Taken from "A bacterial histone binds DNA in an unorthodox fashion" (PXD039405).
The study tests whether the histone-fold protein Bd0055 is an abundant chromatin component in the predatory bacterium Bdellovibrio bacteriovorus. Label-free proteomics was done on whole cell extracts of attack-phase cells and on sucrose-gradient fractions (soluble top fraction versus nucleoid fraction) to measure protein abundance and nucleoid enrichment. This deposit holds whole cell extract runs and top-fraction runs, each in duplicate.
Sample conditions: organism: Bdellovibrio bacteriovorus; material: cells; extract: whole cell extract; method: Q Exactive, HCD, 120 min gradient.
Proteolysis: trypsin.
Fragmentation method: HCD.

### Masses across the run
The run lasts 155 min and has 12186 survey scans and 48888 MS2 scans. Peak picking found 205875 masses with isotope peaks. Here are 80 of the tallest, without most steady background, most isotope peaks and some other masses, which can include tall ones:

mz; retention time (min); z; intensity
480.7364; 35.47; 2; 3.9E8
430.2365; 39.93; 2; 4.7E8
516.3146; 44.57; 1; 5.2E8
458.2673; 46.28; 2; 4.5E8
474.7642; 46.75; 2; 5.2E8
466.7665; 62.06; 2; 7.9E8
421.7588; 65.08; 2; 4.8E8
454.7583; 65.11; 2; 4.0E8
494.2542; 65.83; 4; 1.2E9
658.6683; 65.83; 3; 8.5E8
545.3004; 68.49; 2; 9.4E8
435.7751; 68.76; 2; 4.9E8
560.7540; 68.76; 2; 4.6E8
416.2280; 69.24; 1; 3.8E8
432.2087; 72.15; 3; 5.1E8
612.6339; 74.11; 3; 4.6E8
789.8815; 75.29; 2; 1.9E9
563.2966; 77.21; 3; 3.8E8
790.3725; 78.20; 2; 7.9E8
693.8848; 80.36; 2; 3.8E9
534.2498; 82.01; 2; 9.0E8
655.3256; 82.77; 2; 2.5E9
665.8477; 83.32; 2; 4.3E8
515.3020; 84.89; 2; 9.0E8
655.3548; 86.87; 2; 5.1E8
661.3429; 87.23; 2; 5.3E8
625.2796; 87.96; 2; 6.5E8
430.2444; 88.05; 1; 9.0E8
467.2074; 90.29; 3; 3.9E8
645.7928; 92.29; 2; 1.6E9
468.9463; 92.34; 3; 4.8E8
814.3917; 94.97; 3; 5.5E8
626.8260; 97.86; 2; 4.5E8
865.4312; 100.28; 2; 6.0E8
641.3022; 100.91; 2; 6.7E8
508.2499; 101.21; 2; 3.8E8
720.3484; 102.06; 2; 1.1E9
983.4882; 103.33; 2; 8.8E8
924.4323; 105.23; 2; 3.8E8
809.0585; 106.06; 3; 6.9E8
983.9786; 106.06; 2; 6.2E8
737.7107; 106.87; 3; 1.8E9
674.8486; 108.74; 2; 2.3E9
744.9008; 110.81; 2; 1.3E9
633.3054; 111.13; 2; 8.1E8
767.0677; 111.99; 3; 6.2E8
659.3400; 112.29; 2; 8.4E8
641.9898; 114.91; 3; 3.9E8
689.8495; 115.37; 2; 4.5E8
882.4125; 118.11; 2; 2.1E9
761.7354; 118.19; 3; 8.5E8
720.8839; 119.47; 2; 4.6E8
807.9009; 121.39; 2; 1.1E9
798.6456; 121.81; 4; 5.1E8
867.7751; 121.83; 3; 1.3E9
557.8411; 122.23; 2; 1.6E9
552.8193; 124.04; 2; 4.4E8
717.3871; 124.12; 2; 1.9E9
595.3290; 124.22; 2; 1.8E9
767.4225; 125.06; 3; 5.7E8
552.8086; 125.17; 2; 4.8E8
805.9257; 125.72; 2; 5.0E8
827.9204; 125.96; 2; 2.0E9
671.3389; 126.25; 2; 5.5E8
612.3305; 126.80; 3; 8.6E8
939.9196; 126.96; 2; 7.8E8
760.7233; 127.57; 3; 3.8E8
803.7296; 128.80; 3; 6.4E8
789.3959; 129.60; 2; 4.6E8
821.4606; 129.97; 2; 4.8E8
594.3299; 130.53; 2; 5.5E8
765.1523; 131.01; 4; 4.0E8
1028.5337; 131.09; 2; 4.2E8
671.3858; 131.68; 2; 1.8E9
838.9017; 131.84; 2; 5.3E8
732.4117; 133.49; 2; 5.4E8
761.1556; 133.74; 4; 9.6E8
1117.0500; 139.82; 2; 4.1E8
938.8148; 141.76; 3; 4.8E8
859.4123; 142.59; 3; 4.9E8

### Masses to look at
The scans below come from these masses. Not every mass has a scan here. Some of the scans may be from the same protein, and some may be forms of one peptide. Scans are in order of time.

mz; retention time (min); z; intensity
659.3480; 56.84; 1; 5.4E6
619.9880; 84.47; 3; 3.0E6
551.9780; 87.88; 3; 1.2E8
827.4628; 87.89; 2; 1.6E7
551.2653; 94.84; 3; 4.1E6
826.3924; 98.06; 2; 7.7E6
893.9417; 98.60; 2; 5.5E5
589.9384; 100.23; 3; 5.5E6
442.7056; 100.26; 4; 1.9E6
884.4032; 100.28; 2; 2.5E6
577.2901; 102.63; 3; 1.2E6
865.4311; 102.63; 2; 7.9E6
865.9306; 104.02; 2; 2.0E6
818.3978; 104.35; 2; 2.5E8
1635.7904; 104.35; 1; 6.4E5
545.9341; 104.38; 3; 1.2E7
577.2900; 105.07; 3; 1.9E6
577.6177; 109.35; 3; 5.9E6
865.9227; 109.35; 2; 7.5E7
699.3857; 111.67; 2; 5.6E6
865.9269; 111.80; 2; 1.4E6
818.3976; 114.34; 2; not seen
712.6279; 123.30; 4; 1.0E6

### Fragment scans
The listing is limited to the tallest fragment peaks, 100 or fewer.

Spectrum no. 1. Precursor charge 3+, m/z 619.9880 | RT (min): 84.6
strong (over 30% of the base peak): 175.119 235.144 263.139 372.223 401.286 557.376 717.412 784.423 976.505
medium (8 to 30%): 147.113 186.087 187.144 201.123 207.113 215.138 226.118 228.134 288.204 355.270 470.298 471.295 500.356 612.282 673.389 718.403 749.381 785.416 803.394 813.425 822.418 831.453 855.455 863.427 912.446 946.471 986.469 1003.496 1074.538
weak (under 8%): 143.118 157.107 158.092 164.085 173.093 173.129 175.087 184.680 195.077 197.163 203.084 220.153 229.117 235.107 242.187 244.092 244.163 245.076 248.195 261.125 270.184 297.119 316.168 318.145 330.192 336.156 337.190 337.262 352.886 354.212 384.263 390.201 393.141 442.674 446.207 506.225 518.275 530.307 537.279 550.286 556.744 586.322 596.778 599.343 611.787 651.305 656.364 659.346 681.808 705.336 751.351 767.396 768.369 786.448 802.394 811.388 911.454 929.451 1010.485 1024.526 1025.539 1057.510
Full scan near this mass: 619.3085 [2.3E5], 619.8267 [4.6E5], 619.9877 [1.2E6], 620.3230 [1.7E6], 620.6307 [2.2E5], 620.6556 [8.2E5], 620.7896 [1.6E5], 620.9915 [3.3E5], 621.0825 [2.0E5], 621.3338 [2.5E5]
Peptide call: KLLDEGQAGDNC(cam)GVLLR
Assignment confidence: 99%
Lower-ranked matches: none found
Source protein: Elongation factor Tu (tuf, Q6MJ00)
What each peak is:
y1-H2O: 157.107
y1-NH3: 158.092
y1: 175.119
b2: 242.187
int(AGD): 244.092
int(GVL): 270.184
y2: 288.204
b3-H2O: 337.262
b3: 355.270
y3-NH3: 384.263
y3: 401.286
b4: 470.298
y4: 500.356
y5: 557.376
b5: 599.343
b6: 656.364
y6: 717.412
b7-NH3: 767.396
b7: 784.423
y7: 831.453
b8: 855.455
y8-NH3: 929.451
y8: 946.471
y9-NH3: 986.469
y9: 1003.496
b10-NH3: 1010.485
y10-NH3: 1057.510
y10: 1074.538

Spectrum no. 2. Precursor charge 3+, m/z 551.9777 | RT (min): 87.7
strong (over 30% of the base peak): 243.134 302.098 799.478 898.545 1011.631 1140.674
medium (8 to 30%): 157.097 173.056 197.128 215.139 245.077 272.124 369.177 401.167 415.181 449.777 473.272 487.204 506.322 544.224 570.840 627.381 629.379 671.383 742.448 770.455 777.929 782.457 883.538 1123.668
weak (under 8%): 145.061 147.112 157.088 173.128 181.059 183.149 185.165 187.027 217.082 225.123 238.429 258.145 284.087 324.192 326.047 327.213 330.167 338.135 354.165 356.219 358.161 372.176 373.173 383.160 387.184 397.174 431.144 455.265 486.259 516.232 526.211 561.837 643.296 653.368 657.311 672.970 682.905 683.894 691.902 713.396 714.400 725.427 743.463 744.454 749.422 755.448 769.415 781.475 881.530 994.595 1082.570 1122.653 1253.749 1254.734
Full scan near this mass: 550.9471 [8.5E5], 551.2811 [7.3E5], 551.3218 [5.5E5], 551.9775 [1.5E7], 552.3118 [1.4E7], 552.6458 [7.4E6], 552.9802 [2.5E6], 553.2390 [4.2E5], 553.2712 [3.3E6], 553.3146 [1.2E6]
Peptide call: VGDEIEIVGIRPTQK
Assignment confidence: 99%
Lower-ranked matches: none found
Source protein: Elongation factor Tu (tuf, Q6MJ00)
What each peak is:
int(GD-CO): 145.061
y1: 147.112
b2: 157.097
int(GD): 173.056
int(EI-CO): 215.139
int(DE-CO): 217.082
int(EI-H2O): 225.123
int(EI): 243.134
int(DE): 245.077
y2-NH3: 258.145
b3: 272.124
int(GDE-H2O): 284.087
int(GDE): 302.098
int(GIR): 327.213
int(EIE-H2O): 354.165
int(IEI): 356.219
int(DEI): 358.161
int(EIE): 372.176
a4: 373.173
b4-H2O: 383.160
b4: 401.167
int(GDEI): 415.181
y8++: 449.777
y4-H2O: 455.265
y4: 473.272
int(DEIE): 487.204
y9++: 506.322
y10-H2O++: 561.837
y10++: 570.840
y11++: 627.381
y5: 629.379
b6: 643.296
y12-H2O++: 682.905
y12++: 691.902
y6-NH3: 725.427
y6: 742.448
y13++: 749.422
y14-NH3++: 769.415
y14++: 777.929
y7-H2O: 781.475
y7-NH3: 782.457
y7: 799.478
y8-NH3: 881.530
y8: 898.545
y9-NH3: 994.595
y9: 1011.631
y10-H2O: 1122.653
y10: 1140.674
y11: 1253.749

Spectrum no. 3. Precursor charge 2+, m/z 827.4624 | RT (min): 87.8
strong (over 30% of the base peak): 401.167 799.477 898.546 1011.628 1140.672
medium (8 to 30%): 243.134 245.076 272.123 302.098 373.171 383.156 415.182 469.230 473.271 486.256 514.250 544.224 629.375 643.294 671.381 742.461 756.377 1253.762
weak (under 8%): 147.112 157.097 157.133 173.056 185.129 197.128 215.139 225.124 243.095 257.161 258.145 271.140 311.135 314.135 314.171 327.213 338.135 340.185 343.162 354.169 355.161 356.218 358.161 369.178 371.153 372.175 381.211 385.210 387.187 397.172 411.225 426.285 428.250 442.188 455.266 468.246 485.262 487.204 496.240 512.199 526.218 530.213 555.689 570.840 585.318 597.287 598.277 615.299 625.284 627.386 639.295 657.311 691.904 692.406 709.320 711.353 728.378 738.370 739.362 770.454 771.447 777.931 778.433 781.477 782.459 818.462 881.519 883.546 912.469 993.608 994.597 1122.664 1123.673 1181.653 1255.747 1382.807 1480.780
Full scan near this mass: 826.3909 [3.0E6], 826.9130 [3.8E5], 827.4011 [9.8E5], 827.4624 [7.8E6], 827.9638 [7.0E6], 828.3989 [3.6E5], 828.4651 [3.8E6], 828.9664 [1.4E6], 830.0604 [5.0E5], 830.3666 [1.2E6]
Same neutral mass as scan 2, in a different charge state and at about the same time. Shared peaks include that scan's y8, y9, y10, y10++, y11, y11++, y12++ and y14++.
Peptide call: VGDEIEIVGIRPTQK
Assignment confidence: 99%
Lower-ranked matches: none found
Source protein: Elongation factor Tu (tuf, Q6MJ00)
What each peak is:
y1: 147.112
b2: 157.097
int(GD): 173.056
int(EI-CO): 215.139
int(EI-H2O): 225.124
int(EI): 243.134
int(DE): 245.076
y2-H2O: 257.161
y2-NH3: 258.145
b3: 272.123
int(GDE): 302.098
int(GIR): 327.213
int(IEI): 356.218
int(DEI): 358.161
int(EIE): 372.175
a4: 373.171
b4-H2O: 383.156
b4: 401.167
int(GDEI): 415.182
int(VGIR): 426.285
y4-H2O: 455.266
y4: 473.271
int(EIEI): 485.262
a5: 486.256
int(DEIE): 487.204
b5-H2O: 496.240
b5: 514.250
y10++: 570.840
a6: 615.299
b6-H2O: 625.284
y11++: 627.386
y5: 629.375
b6: 643.294
y12++: 691.904
y12++ iso1: 692.406
a7: 728.378
b7-H2O: 738.370
y6: 742.461
b7: 756.377
y14++: 777.931
y7-H2O: 781.477
y7-NH3: 782.459
y7: 799.477
parent-H2O++: 818.462
y8-NH3: 881.519
y8: 898.546
b9: 912.469
y9-H2O: 993.608
y9-NH3: 994.597
y9: 1011.628
y10-H2O: 1122.664
y10-H2O iso1: 1123.673
y10: 1140.672
b11: 1181.653
y11: 1253.762
y12: 1382.807

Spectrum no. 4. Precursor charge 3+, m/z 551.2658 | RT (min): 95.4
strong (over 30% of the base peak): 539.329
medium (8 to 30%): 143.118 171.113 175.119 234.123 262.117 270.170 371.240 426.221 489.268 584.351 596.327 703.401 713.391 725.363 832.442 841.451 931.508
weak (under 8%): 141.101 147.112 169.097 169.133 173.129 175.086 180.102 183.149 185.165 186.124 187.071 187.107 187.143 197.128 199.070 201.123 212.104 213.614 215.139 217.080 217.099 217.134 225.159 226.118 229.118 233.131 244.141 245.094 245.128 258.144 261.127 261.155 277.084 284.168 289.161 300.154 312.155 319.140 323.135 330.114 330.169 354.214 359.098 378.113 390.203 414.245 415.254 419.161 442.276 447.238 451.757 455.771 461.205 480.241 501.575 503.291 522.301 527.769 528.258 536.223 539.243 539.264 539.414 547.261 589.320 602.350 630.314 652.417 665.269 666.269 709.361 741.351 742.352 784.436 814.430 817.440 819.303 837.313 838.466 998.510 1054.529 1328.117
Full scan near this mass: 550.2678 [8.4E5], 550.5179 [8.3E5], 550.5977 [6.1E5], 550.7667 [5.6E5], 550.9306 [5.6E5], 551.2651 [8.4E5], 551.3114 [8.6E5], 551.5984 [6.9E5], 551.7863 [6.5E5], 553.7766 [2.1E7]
Peptide call: LM(ox)EAC(cam)DTYIPAPVR
Assignment confidence: 99%
Lower-ranked matches: none found
Source protein: Elongation factor Tu (tuf, Q6MJ00)
What each peak is:
y1: 175.119
y3++: 186.124
b2-CH4SO: 197.128
a2: 233.131
b2: 261.127
y5++: 270.170
y3-NH3: 354.214
y3: 371.240
y4: 442.276
b4: 461.205
y5-NH3: 522.301
y5: 539.329
y6: 652.417
b7-H2O: 819.303
b7: 837.313
Another precursor seems to contribute: GIVETLVNEK/2 at m/z 551.31, with y1 147.112, b2 171.113, y4 489.268, y5 602.350, y6 703.401, y7 832.442, y8 931.508

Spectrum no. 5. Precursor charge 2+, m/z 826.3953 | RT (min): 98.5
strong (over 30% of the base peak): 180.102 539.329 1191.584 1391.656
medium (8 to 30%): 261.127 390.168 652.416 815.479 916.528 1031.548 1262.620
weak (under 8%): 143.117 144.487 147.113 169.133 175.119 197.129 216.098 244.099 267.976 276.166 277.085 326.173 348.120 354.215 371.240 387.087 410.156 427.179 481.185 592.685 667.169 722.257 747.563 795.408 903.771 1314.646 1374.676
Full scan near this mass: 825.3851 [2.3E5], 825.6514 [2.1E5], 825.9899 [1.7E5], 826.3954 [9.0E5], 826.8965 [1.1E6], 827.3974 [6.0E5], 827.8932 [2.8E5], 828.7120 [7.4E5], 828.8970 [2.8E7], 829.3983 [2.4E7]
Same neutral mass as scan 4, in a different charge state, but 3 min later. Recurring here: scan 4's b2, y1, y3, y5 and y6.
Peptide call: LM(ox)EAC(cam)DTYIPAPVR
Assignment confidence: 99%
Lower-ranked matches: none found
Source protein: Elongation factor Tu (tuf, Q6MJ00)
What each peak is:
y1: 175.119
b2-CH4SO: 197.129
b2: 261.127
int(M(ox)E): 277.085
b3-CH4SO: 326.173
int(M(ox)EA): 348.120
y3-NH3: 354.215
y3: 371.240
b3: 390.168
y5: 539.329
y6: 652.416
y7: 815.479
y8: 916.528
y9: 1031.548
y10: 1191.584
y11: 1262.620
y12: 1391.656

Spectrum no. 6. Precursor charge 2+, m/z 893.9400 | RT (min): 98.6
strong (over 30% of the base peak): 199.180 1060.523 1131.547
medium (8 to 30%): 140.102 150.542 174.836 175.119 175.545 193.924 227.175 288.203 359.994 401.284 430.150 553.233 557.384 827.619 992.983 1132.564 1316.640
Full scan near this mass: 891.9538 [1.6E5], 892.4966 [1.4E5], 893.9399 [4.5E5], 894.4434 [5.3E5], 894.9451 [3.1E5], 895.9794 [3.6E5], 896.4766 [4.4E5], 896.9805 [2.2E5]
Relative to scan 1, this peptide measures about 71.08 Da lighter. Recurring here: that scan's y1, y2, y3 and y5.
Peptide call: LLDEGQAGD(cam)NC(cam)GVLLR
Assignment confidence: 70%
Lower-ranked matches: something else [30%]
Source protein: Elongation factor Tu (tuf, Q6MJ00), if the peptide is right
What each peak is:
y1: 175.119
a2: 199.180
b2: 227.175
y2: 288.203
y3: 401.284
y5: 557.384
y9: 1060.523
y10: 1131.547
y12: 1316.640

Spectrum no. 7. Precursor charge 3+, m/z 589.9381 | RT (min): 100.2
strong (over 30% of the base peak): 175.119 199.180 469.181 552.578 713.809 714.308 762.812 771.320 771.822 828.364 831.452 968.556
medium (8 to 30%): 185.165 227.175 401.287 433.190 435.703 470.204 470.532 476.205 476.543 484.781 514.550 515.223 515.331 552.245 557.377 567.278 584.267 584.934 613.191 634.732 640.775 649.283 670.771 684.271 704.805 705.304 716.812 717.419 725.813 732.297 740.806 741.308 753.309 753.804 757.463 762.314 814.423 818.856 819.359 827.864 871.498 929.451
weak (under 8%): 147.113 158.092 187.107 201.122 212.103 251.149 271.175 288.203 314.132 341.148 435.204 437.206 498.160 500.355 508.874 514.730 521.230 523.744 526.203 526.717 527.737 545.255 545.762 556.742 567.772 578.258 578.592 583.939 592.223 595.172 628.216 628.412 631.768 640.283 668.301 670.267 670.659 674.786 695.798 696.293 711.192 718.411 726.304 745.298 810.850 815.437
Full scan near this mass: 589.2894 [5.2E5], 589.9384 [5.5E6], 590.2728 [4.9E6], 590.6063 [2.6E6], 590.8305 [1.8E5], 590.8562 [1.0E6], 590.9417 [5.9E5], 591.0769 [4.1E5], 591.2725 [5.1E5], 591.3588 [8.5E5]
Compared with scan 1, this peptide measures about 90.15 Da lighter. The peaks in common include scan 1's y1, y2, y3, y4, y5 and y7.
Peptide call: LLDEGQAGDNC(cam)GVLLR and a calcium ion in place of two protons (+37.947 Da), position not fixed by the fragments
Assignment confidence: 90%
Lower-ranked matches: none found
Source protein: Elongation factor Tu (tuf, Q6MJ00)
What each peak is:
y1-NH3: 158.092
y1: 175.119
a2: 199.180
b2: 227.175
y2-NH3: 271.175
y2: 288.203
y3: 401.287
y13+++: 476.205
y13+++ iso1: 476.543
y4: 500.355
y14+++: 514.550
y9++: 521.230
y15+++: 552.245
y15+++ iso1: 552.578
y10++: 556.742
y5: 557.377
parent-H2O+++: 583.939
parent-NH3+++: 584.267
y12-H2O++: 640.283
y12-NH3++: 640.775
y12++: 649.283
y13-H2O++: 704.805
y13-NH3++: 705.304
y13++: 713.809
y13++ iso1: 714.308
y14-H2O++: 762.314
y14-NH3++: 762.812
y14++: 771.320
y14++ iso1: 771.822
y7-NH3: 814.423
y15-H2O++: 818.856
y15-NH3++: 819.359
y15++: 827.864
y15++ iso1: 828.364
y7: 831.452

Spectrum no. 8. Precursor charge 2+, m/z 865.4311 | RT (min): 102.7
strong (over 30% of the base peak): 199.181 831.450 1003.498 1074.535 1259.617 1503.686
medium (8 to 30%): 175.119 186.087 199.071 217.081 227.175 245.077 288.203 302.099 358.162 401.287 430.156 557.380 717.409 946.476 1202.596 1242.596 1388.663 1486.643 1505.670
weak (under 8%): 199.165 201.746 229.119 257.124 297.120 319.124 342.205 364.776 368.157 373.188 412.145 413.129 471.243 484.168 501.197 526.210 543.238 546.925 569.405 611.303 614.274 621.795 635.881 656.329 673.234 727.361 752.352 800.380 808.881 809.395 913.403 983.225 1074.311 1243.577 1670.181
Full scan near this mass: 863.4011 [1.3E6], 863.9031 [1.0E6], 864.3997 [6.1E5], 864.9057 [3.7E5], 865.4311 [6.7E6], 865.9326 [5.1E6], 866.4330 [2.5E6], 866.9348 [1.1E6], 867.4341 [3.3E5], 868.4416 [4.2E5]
Relative to scan 7, the neutral mass is about 37.94 Da lighter. Shared peaks include scan 7's b2, y1, y2, y3, y5 and y7. Shifted by that mass, divided by the ion's charge: scan 7's y14++ to 752.352, y15++ to 808.881.
Peptide call: LLDEGQAGDNC(cam)GVLLR
Assignment confidence: 99%
Lower-ranked matches: none found
Source protein: Elongation factor Tu (tuf, Q6MJ00)
What each peak is:
y1: 175.119
int(GQ): 186.087
a2: 199.181
int(DE-CO): 217.081
b2: 227.175
int(LD): 229.119
int(DE): 245.077
int(GQA): 257.124
y2: 288.203
int(DEG): 302.099
b3: 342.205
int(LDE): 358.162
y3: 401.287
int(DEGQ): 430.156
b4: 471.243
y5: 557.380
y12-NH3++: 621.795
b6: 656.329
y6: 717.409
b7: 727.361
y14++: 752.352
y15-NH3++: 800.380
y15++: 808.881
y7: 831.450
y8: 946.476
y9: 1003.498
y10: 1074.535
y11: 1202.596
y12-NH3: 1242.596
y12: 1259.617
y13: 1388.663
y14-NH3: 1486.643
y14: 1503.686

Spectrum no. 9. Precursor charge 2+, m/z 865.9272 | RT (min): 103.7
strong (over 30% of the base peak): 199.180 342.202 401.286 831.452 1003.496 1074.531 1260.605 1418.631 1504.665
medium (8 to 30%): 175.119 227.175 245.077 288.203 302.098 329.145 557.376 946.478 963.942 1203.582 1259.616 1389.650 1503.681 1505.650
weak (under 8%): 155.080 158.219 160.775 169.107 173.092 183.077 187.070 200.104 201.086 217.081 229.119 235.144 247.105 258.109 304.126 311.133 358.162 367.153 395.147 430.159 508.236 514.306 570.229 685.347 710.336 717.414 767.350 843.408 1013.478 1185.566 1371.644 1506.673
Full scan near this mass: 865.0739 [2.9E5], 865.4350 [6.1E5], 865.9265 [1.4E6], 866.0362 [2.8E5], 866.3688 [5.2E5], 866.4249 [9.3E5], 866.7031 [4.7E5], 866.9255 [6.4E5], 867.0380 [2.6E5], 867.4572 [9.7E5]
Compared with scan 8, this peptide measures about 0.99 Da heavier. Shared peaks include scan 8's y2, y3, y5, y6, y7, y8, y9 and y10. Shifted by that mass: that scan's y11 to 1203.582, y12 to 1260.605, y13 to 1389.650, y14 to 1504.665.
Peptide call: LLDEGQ(deam)AGDNC(cam)GVLLR
Assignment confidence: 90%
Lower-ranked matches: none found
Source protein: Elongation factor Tu (tuf, Q6MJ00)
What each peak is:
int(Q(deam)A-CO): 173.092
y1: 175.119
int(EG): 187.070
a2: 199.180
int(Q(deam)A): 201.086
int(DE-CO): 217.081
b2: 227.175
int(LD): 229.119
int(DE): 245.077
int(GQ(deam)A): 258.109
y2: 288.203
int(DEG): 302.098
b3: 342.202
int(LDE): 358.162
y3: 401.286
y5: 557.376
b7-H2O: 710.336
y6: 717.414
b8-H2O: 767.350
y7: 831.452
y8: 946.478
y9: 1003.496
y10: 1074.531
y11-H2O: 1185.566
y11: 1203.582
y12: 1260.605
y13-H2O: 1371.644
y13: 1389.650
y14: 1504.665

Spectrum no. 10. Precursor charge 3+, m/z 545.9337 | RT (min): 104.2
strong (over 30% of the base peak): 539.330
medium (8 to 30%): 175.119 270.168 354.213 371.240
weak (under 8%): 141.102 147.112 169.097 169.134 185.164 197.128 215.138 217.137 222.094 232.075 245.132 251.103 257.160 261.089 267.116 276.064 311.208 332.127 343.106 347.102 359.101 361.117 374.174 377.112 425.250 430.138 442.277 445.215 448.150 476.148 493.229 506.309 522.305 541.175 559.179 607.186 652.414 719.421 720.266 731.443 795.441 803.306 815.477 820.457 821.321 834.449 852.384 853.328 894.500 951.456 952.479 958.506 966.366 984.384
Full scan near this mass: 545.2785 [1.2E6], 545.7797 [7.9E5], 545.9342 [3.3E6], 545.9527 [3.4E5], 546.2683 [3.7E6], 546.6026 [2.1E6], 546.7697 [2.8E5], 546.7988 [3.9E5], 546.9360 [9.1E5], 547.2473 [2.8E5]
Compared with scan 4, the neutral mass is about 16.00 Da lighter. The peaks in common include scan 4's y1, y3, y4, y5, y5++ and y6. Moved by the same mass: that scan's b2 to 245.132, b4 to 445.215, b7 to 821.321.
Peptide call: LMEAC(cam)DTYIPAPVR
Assignment confidence: 99%
Lower-ranked matches: none found
Source protein: Elongation factor Tu (tuf, Q6MJ00)
What each peak is:
int(PA-CO): 141.102
int(PA): 169.097
int(PV-CO): 169.134
y1: 175.119
int(PV): 197.128
a2: 217.137
int(AC(cam)): 232.075
b2: 245.132
y2-NH3: 257.160
int(ME): 261.089
y5++: 270.168
int(C(cam)D): 276.064
int(MEA): 332.127
int(EAC(cam)-H2O): 343.106
int(AC(cam)D): 347.102
y3-NH3: 354.213
int(C(cam)DT-H2O): 359.101
int(EAC(cam)): 361.117
y3: 371.240
b3: 374.174
int(C(cam)DT): 377.112
y4-NH3: 425.250
y4: 442.277
b4: 445.215
int(AC(cam)DT): 448.150
int(EAC(cam)D): 476.148
int(DTYI): 493.229
y5-NH3: 522.305
y5: 539.330
y6: 652.414
b6: 720.266
b7-H2O: 803.306
y7: 815.477
b7: 821.321
b8-H2O: 966.366
b8: 984.384

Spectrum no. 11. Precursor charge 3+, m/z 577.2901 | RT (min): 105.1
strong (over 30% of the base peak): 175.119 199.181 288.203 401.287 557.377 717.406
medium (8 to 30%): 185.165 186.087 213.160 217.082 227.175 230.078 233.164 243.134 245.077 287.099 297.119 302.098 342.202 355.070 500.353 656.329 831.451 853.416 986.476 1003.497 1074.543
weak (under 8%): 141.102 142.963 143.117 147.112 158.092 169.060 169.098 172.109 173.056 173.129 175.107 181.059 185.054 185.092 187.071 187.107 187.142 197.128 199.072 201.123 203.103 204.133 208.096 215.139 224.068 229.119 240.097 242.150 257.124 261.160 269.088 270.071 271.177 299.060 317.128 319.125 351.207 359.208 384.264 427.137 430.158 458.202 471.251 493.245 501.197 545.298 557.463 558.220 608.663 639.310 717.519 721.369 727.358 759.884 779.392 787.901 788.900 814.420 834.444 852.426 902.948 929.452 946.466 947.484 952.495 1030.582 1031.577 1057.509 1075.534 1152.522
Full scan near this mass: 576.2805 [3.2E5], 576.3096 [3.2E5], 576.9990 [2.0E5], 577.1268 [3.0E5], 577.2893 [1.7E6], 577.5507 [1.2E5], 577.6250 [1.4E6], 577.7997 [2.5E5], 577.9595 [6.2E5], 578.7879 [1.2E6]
The same neutral mass as scan 8, in a different charge state, but 2 min later. The peaks in common include that scan's y2, y3, y5, y6, y7, y8, y9 and y10.
Peptide call: LLDEGQAGDNC(cam)GVLLR
Assignment confidence: 99%
Lower-ranked matches: none found
Source protein: Elongation factor Tu (tuf, Q6MJ00)
What each peak is:
y1-NH3: 158.092
int(EG-H2O): 169.060
int(GD): 173.056
y1: 175.119
int(VL-CO): 185.165
int(GQ): 186.087
int(EG): 187.071
a2: 199.181
int(LD-CO): 201.123
int(VL): 213.160
int(DE-CO): 217.082
b2: 227.175
int(LD): 229.119
int(DN): 230.078
int(DE): 245.077
int(GQA): 257.124
y2-NH3: 271.177
int(GDN): 287.099
y2: 288.203
int(DEG): 302.098
int(C(cam)GV): 317.128
b3: 342.202
y6++: 359.208
y3-NH3: 384.264
y3: 401.287
int(DEGQ): 430.158
b4: 471.251
y9-H2O++: 493.245
y4: 500.353
y5: 557.377
b6: 656.329
y6: 717.406
b7: 727.358
y7-NH3: 814.420
y7: 831.451
y8-NH3: 929.452
y8: 946.466
y9-NH3: 986.476
y9: 1003.497
y10-NH3: 1057.509
y10: 1074.543

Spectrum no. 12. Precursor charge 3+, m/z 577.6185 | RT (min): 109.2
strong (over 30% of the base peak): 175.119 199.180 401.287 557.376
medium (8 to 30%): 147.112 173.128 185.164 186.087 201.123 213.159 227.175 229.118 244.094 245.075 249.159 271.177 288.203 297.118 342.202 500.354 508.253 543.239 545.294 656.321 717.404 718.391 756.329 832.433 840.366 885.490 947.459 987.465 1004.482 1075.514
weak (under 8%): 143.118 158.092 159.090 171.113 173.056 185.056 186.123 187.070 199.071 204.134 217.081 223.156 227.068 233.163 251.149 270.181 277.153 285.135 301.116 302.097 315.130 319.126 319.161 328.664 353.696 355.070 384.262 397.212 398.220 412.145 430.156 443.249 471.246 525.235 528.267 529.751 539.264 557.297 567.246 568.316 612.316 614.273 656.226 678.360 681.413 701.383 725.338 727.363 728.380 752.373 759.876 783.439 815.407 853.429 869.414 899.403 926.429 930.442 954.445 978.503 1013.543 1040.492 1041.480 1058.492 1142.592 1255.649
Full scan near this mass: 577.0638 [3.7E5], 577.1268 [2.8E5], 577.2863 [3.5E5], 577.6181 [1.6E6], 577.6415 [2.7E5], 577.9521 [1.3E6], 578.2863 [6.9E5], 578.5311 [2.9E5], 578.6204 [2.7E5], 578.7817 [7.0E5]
The same neutral mass as scan 9, in a different charge state, but 6 min later. A modification may sit on another residue here, which would move the fragments between the two sites. Shared peaks include that scan's b2, b3, y1, y2, y3, y5 and y6.
Peptide call: LLDEGQAGDN(deam)C(cam)GVLLR
Assignment confidence: 99%
Lower-ranked matches: none found
Source protein: Elongation factor Tu (tuf, Q6MJ00)
What each peak is:
y1-NH3: 158.092
int(GD): 173.056
y1: 175.119
int(VL-CO): 185.164
int(GQ): 186.087
int(EG): 187.070
a2: 199.180
int(LD-CO): 201.123
int(VL): 213.159
int(DE-CO): 217.081
int(DE-H2O): 227.068
b2: 227.175
int(LD): 229.118
int(AGD): 244.094
int(DE): 245.075
int(GVL): 270.181
y2-NH3: 271.177
y2: 288.203
int(EGQ-H2O): 297.118
int(DEG): 302.097
int(EGQ): 315.130
b3: 342.202
y3-NH3: 384.262
y3: 401.287
int(DEGQ): 430.156
a4: 443.249
b4: 471.246
y4: 500.354
b5: 528.267
y10-NH3++: 529.751
y5: 557.376
b6: 656.321
y6: 717.404
b7: 727.363
y7-NH3: 815.407
y7: 832.433
b9: 899.403
y8-NH3: 930.442
y8: 947.459
y9-NH3: 987.465
y9: 1004.482
y10-NH3: 1058.492
y10: 1075.514

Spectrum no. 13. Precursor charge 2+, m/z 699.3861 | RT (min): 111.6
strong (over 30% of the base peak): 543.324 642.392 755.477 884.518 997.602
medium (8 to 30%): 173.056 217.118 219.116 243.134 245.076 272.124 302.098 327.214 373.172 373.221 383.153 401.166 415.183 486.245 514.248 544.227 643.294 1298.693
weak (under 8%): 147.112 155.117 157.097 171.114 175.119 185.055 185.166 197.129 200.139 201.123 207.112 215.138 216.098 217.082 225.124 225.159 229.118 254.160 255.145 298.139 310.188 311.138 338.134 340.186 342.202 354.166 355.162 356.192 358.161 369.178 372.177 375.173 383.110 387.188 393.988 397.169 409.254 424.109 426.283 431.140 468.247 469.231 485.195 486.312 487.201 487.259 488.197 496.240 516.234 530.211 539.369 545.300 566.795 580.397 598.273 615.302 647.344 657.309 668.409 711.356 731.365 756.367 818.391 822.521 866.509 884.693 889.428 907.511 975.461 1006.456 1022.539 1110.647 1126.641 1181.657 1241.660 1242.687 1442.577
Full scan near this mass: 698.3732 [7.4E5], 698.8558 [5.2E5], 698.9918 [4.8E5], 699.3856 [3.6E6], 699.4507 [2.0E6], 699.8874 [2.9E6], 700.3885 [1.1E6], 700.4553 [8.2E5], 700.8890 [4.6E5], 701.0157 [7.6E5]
Against scan 3, this peptide measures about 256.15 Da lighter. Recurring here: that scan's b2, b3, b4, b5, b6 and b11. Shifted by that mass: scan 3's y4 to 217.118 (y2 here), y5 to 373.221 (y3 here), y7 to 543.324 (y5 here), y8 to 642.392 (y6 here), y9 to 755.477 (y7 here).
Peptide call: VGDEIEIVGIRPT
Assignment confidence: 99%
Lower-ranked matches: none found
Source protein: Elongation factor Tu (tuf, Q6MJ00)
What each peak is:
b2: 157.097
int(GI): 171.114
int(GD): 173.056
int(EI-CO): 215.138
int(DE-CO): 217.082
y2: 217.118
int(EI-H2O): 225.124
int(EI): 243.134
int(DE): 245.076
int(RP): 254.160
b3: 272.124
int(GDE): 302.098
int(GIR): 327.214
int(EIV): 342.202
int(EIE-H2O): 354.166
y3-NH3: 356.192
int(DEI): 358.161
int(EIE): 372.177
a4: 373.172
y3: 373.221
b4-H2O: 383.153
b4: 401.166
int(GDEI): 415.183
int(VGIR): 426.283
int(DEIE): 487.201
b5-H2O: 496.240
b5: 514.248
y5: 543.324
a6: 615.302
y6: 642.392
b6: 643.294
y7: 755.477
y8-H2O: 866.509
y8: 884.518
y9: 997.602
y10: 1126.641
b11: 1181.657
y11: 1241.660
y12: 1298.693

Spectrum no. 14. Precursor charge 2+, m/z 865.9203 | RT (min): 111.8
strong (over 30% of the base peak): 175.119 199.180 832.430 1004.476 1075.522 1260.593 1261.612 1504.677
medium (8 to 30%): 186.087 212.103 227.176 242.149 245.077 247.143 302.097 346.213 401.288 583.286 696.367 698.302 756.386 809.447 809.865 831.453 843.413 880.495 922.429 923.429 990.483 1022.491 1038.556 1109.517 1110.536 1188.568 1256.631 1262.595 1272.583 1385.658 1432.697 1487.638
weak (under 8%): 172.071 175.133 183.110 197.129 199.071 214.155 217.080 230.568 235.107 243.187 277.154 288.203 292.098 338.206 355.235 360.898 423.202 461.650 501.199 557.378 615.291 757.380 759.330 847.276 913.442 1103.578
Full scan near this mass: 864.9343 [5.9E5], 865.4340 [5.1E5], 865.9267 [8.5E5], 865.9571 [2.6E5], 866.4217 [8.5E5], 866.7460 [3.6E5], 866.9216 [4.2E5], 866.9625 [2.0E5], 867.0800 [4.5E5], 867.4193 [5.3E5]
Same neutral mass as scan 12, at another charge, but 3 min later. Shared peaks include scan 12's b2, y1, y2, y3, y5, y7, y9 and y10.
Peptide call: LLDEGQAGDN(deam)C(cam)GVLLR
Assignment confidence: 95%
Lower-ranked matches: none found
Source protein: Elongation factor Tu (tuf, Q6MJ00)
What each peak is:
y1: 175.119
a2: 199.180
b2: 227.176
y2: 288.203
int(DEG): 302.097
y3: 401.288
y5: 557.378
y7: 832.430
y9: 1004.476
y10: 1075.522
y12: 1260.593
y14-NH3: 1487.638
y14: 1504.677

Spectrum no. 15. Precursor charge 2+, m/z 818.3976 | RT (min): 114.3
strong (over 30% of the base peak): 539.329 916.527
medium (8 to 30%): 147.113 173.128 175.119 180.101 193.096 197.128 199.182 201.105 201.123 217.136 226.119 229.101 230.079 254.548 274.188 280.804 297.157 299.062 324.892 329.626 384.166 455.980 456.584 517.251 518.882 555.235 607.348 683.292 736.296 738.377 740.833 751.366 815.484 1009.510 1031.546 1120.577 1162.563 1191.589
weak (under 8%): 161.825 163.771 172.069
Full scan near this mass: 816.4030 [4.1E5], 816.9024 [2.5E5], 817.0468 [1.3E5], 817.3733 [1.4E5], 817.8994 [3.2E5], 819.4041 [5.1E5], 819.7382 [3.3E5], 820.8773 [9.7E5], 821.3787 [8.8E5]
Same neutral mass as scan 10, in a different charge state, but 10 min later. Shared peaks include that scan's y1, y5 and y7.
Peptide call: LMEAC(cam)DTYIPAPVR
Assignment confidence: 99%
Lower-ranked matches: none found
Source protein: Elongation factor Tu (tuf, Q6MJ00)
What each peak is:
y1: 175.119
a2: 217.136
y2: 274.188
y5: 539.329
y7: 815.484
y8: 916.527
y9: 1031.546
y10: 1191.589

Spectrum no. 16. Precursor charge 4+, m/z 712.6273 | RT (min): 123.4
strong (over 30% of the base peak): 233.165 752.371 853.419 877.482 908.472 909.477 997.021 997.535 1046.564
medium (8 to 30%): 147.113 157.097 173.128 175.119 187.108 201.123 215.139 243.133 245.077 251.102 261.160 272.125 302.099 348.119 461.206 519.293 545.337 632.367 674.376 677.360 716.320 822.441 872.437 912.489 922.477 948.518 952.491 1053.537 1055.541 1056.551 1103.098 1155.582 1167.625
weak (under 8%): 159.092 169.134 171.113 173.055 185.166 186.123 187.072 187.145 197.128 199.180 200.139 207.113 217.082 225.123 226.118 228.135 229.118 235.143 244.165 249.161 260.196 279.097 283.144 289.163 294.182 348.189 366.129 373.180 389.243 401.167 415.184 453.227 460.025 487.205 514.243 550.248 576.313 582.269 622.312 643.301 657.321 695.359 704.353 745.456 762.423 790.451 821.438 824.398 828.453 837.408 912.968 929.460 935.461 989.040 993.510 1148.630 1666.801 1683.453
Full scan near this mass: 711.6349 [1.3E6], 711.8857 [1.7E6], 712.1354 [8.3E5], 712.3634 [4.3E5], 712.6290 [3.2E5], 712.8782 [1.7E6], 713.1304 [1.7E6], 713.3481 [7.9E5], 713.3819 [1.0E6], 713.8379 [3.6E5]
Compared with scan 2, this peptide measures about 1193.57 Da heavier. Shared peaks include that scan's b2, b3, b4 and b6. Moved by the same mass, divided by the ion's charge: that scan's y8++ to 1046.564 (y18++ here), y9++ to 1103.098 (y19++ here), y10++ to 1167.625 (y20++ here).
Peptide call: VGDEIEIVGIRPTQK(cm)TTVTGIEMFR
Assignment confidence: 65%
Lower-ranked matches: something else [35%]
Source protein: Elongation factor Tu (tuf, Q6MJ00), if the peptide is right
What each peak is:
b2: 157.097
y1: 175.119
b3: 272.125
int(GDE): 302.099
b4: 401.167
int(GDEI): 415.184
y3: 453.227
int(DEIE): 487.205
b5: 514.243
y4: 582.269
b6: 643.301
y5: 695.359
y6: 752.371
y7: 853.419
y8-NH3: 935.461
b17++: 948.518
y8: 952.491
b18-H2O++: 989.040
y17++: 997.021
y18++: 1046.564
y9: 1053.537
y19++: 1103.098
y20++: 1167.625

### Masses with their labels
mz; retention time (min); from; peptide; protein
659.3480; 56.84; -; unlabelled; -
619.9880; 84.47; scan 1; KLLDEGQAGDNC(cam)GVLLR; tuf
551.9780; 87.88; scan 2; VGDEIEIVGIRPTQK; tuf
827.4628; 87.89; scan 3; VGDEIEIVGIRPTQK; tuf
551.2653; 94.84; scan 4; LM(ox)EAC(cam)DTYIPAPVR; tuf
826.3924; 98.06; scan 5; LM(ox)EAC(cam)DTYIPAPVR; tuf
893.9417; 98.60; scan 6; LLDEGQAGD(cam)NC(cam)GVLLR (uncertain); tuf, if the peptide is right
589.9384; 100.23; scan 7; LLDEGQAGDNC(cam)GVLLR + a calcium ion in place of two protons (+37.947 Da) (site open); tuf
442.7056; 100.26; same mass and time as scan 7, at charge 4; LLDEGQAGDNC(cam)GVLLR with a calcium ion in place of two protons (+37.947 Da); the site is not settled; tuf
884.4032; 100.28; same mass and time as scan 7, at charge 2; LLDEGQAGDNC(cam)GVLLR and a calcium ion in place of two protons (+37.947 Da), position not fixed by the fragments; tuf
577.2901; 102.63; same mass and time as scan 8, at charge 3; LLDEGQAGDNC(cam)GVLLR; tuf
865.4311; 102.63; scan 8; LLDEGQAGDNC(cam)GVLLR; tuf
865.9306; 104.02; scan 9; LLDEGQ(deam)AGDNC(cam)GVLLR; tuf
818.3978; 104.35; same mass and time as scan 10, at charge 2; LMEAC(cam)DTYIPAPVR; tuf
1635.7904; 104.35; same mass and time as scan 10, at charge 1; LMEAC(cam)DTYIPAPVR; tuf
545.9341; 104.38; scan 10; LMEAC(cam)DTYIPAPVR; tuf
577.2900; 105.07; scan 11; LLDEGQAGDNC(cam)GVLLR; tuf
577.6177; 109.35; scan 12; LLDEGQAGDN(deam)C(cam)GVLLR; tuf
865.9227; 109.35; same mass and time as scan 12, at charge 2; LLDEGQAGDN(deam)C(cam)GVLLR; tuf
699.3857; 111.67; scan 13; VGDEIEIVGIRPT; tuf
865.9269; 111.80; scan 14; LLDEGQAGDN(deam)C(cam)GVLLR; tuf
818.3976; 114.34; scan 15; LMEAC(cam)DTYIPAPVR; tuf
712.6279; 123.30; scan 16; VGDEIEIVGIRPTQK(cm)TTVTGIEMFR (uncertain); tuf, if the peptide is right

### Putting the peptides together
- Scans 1, 2, 3, 4, 5, 7, 8, 9, 10, 11, 12, 13, 14 and 15: 5 peptides of Elongation factor Tu (tuf, Q6MJ00). These scans cover residues 194-207, 241-255 and 266-282 of its 396 residues. Scans 6 and 16 may belong here too.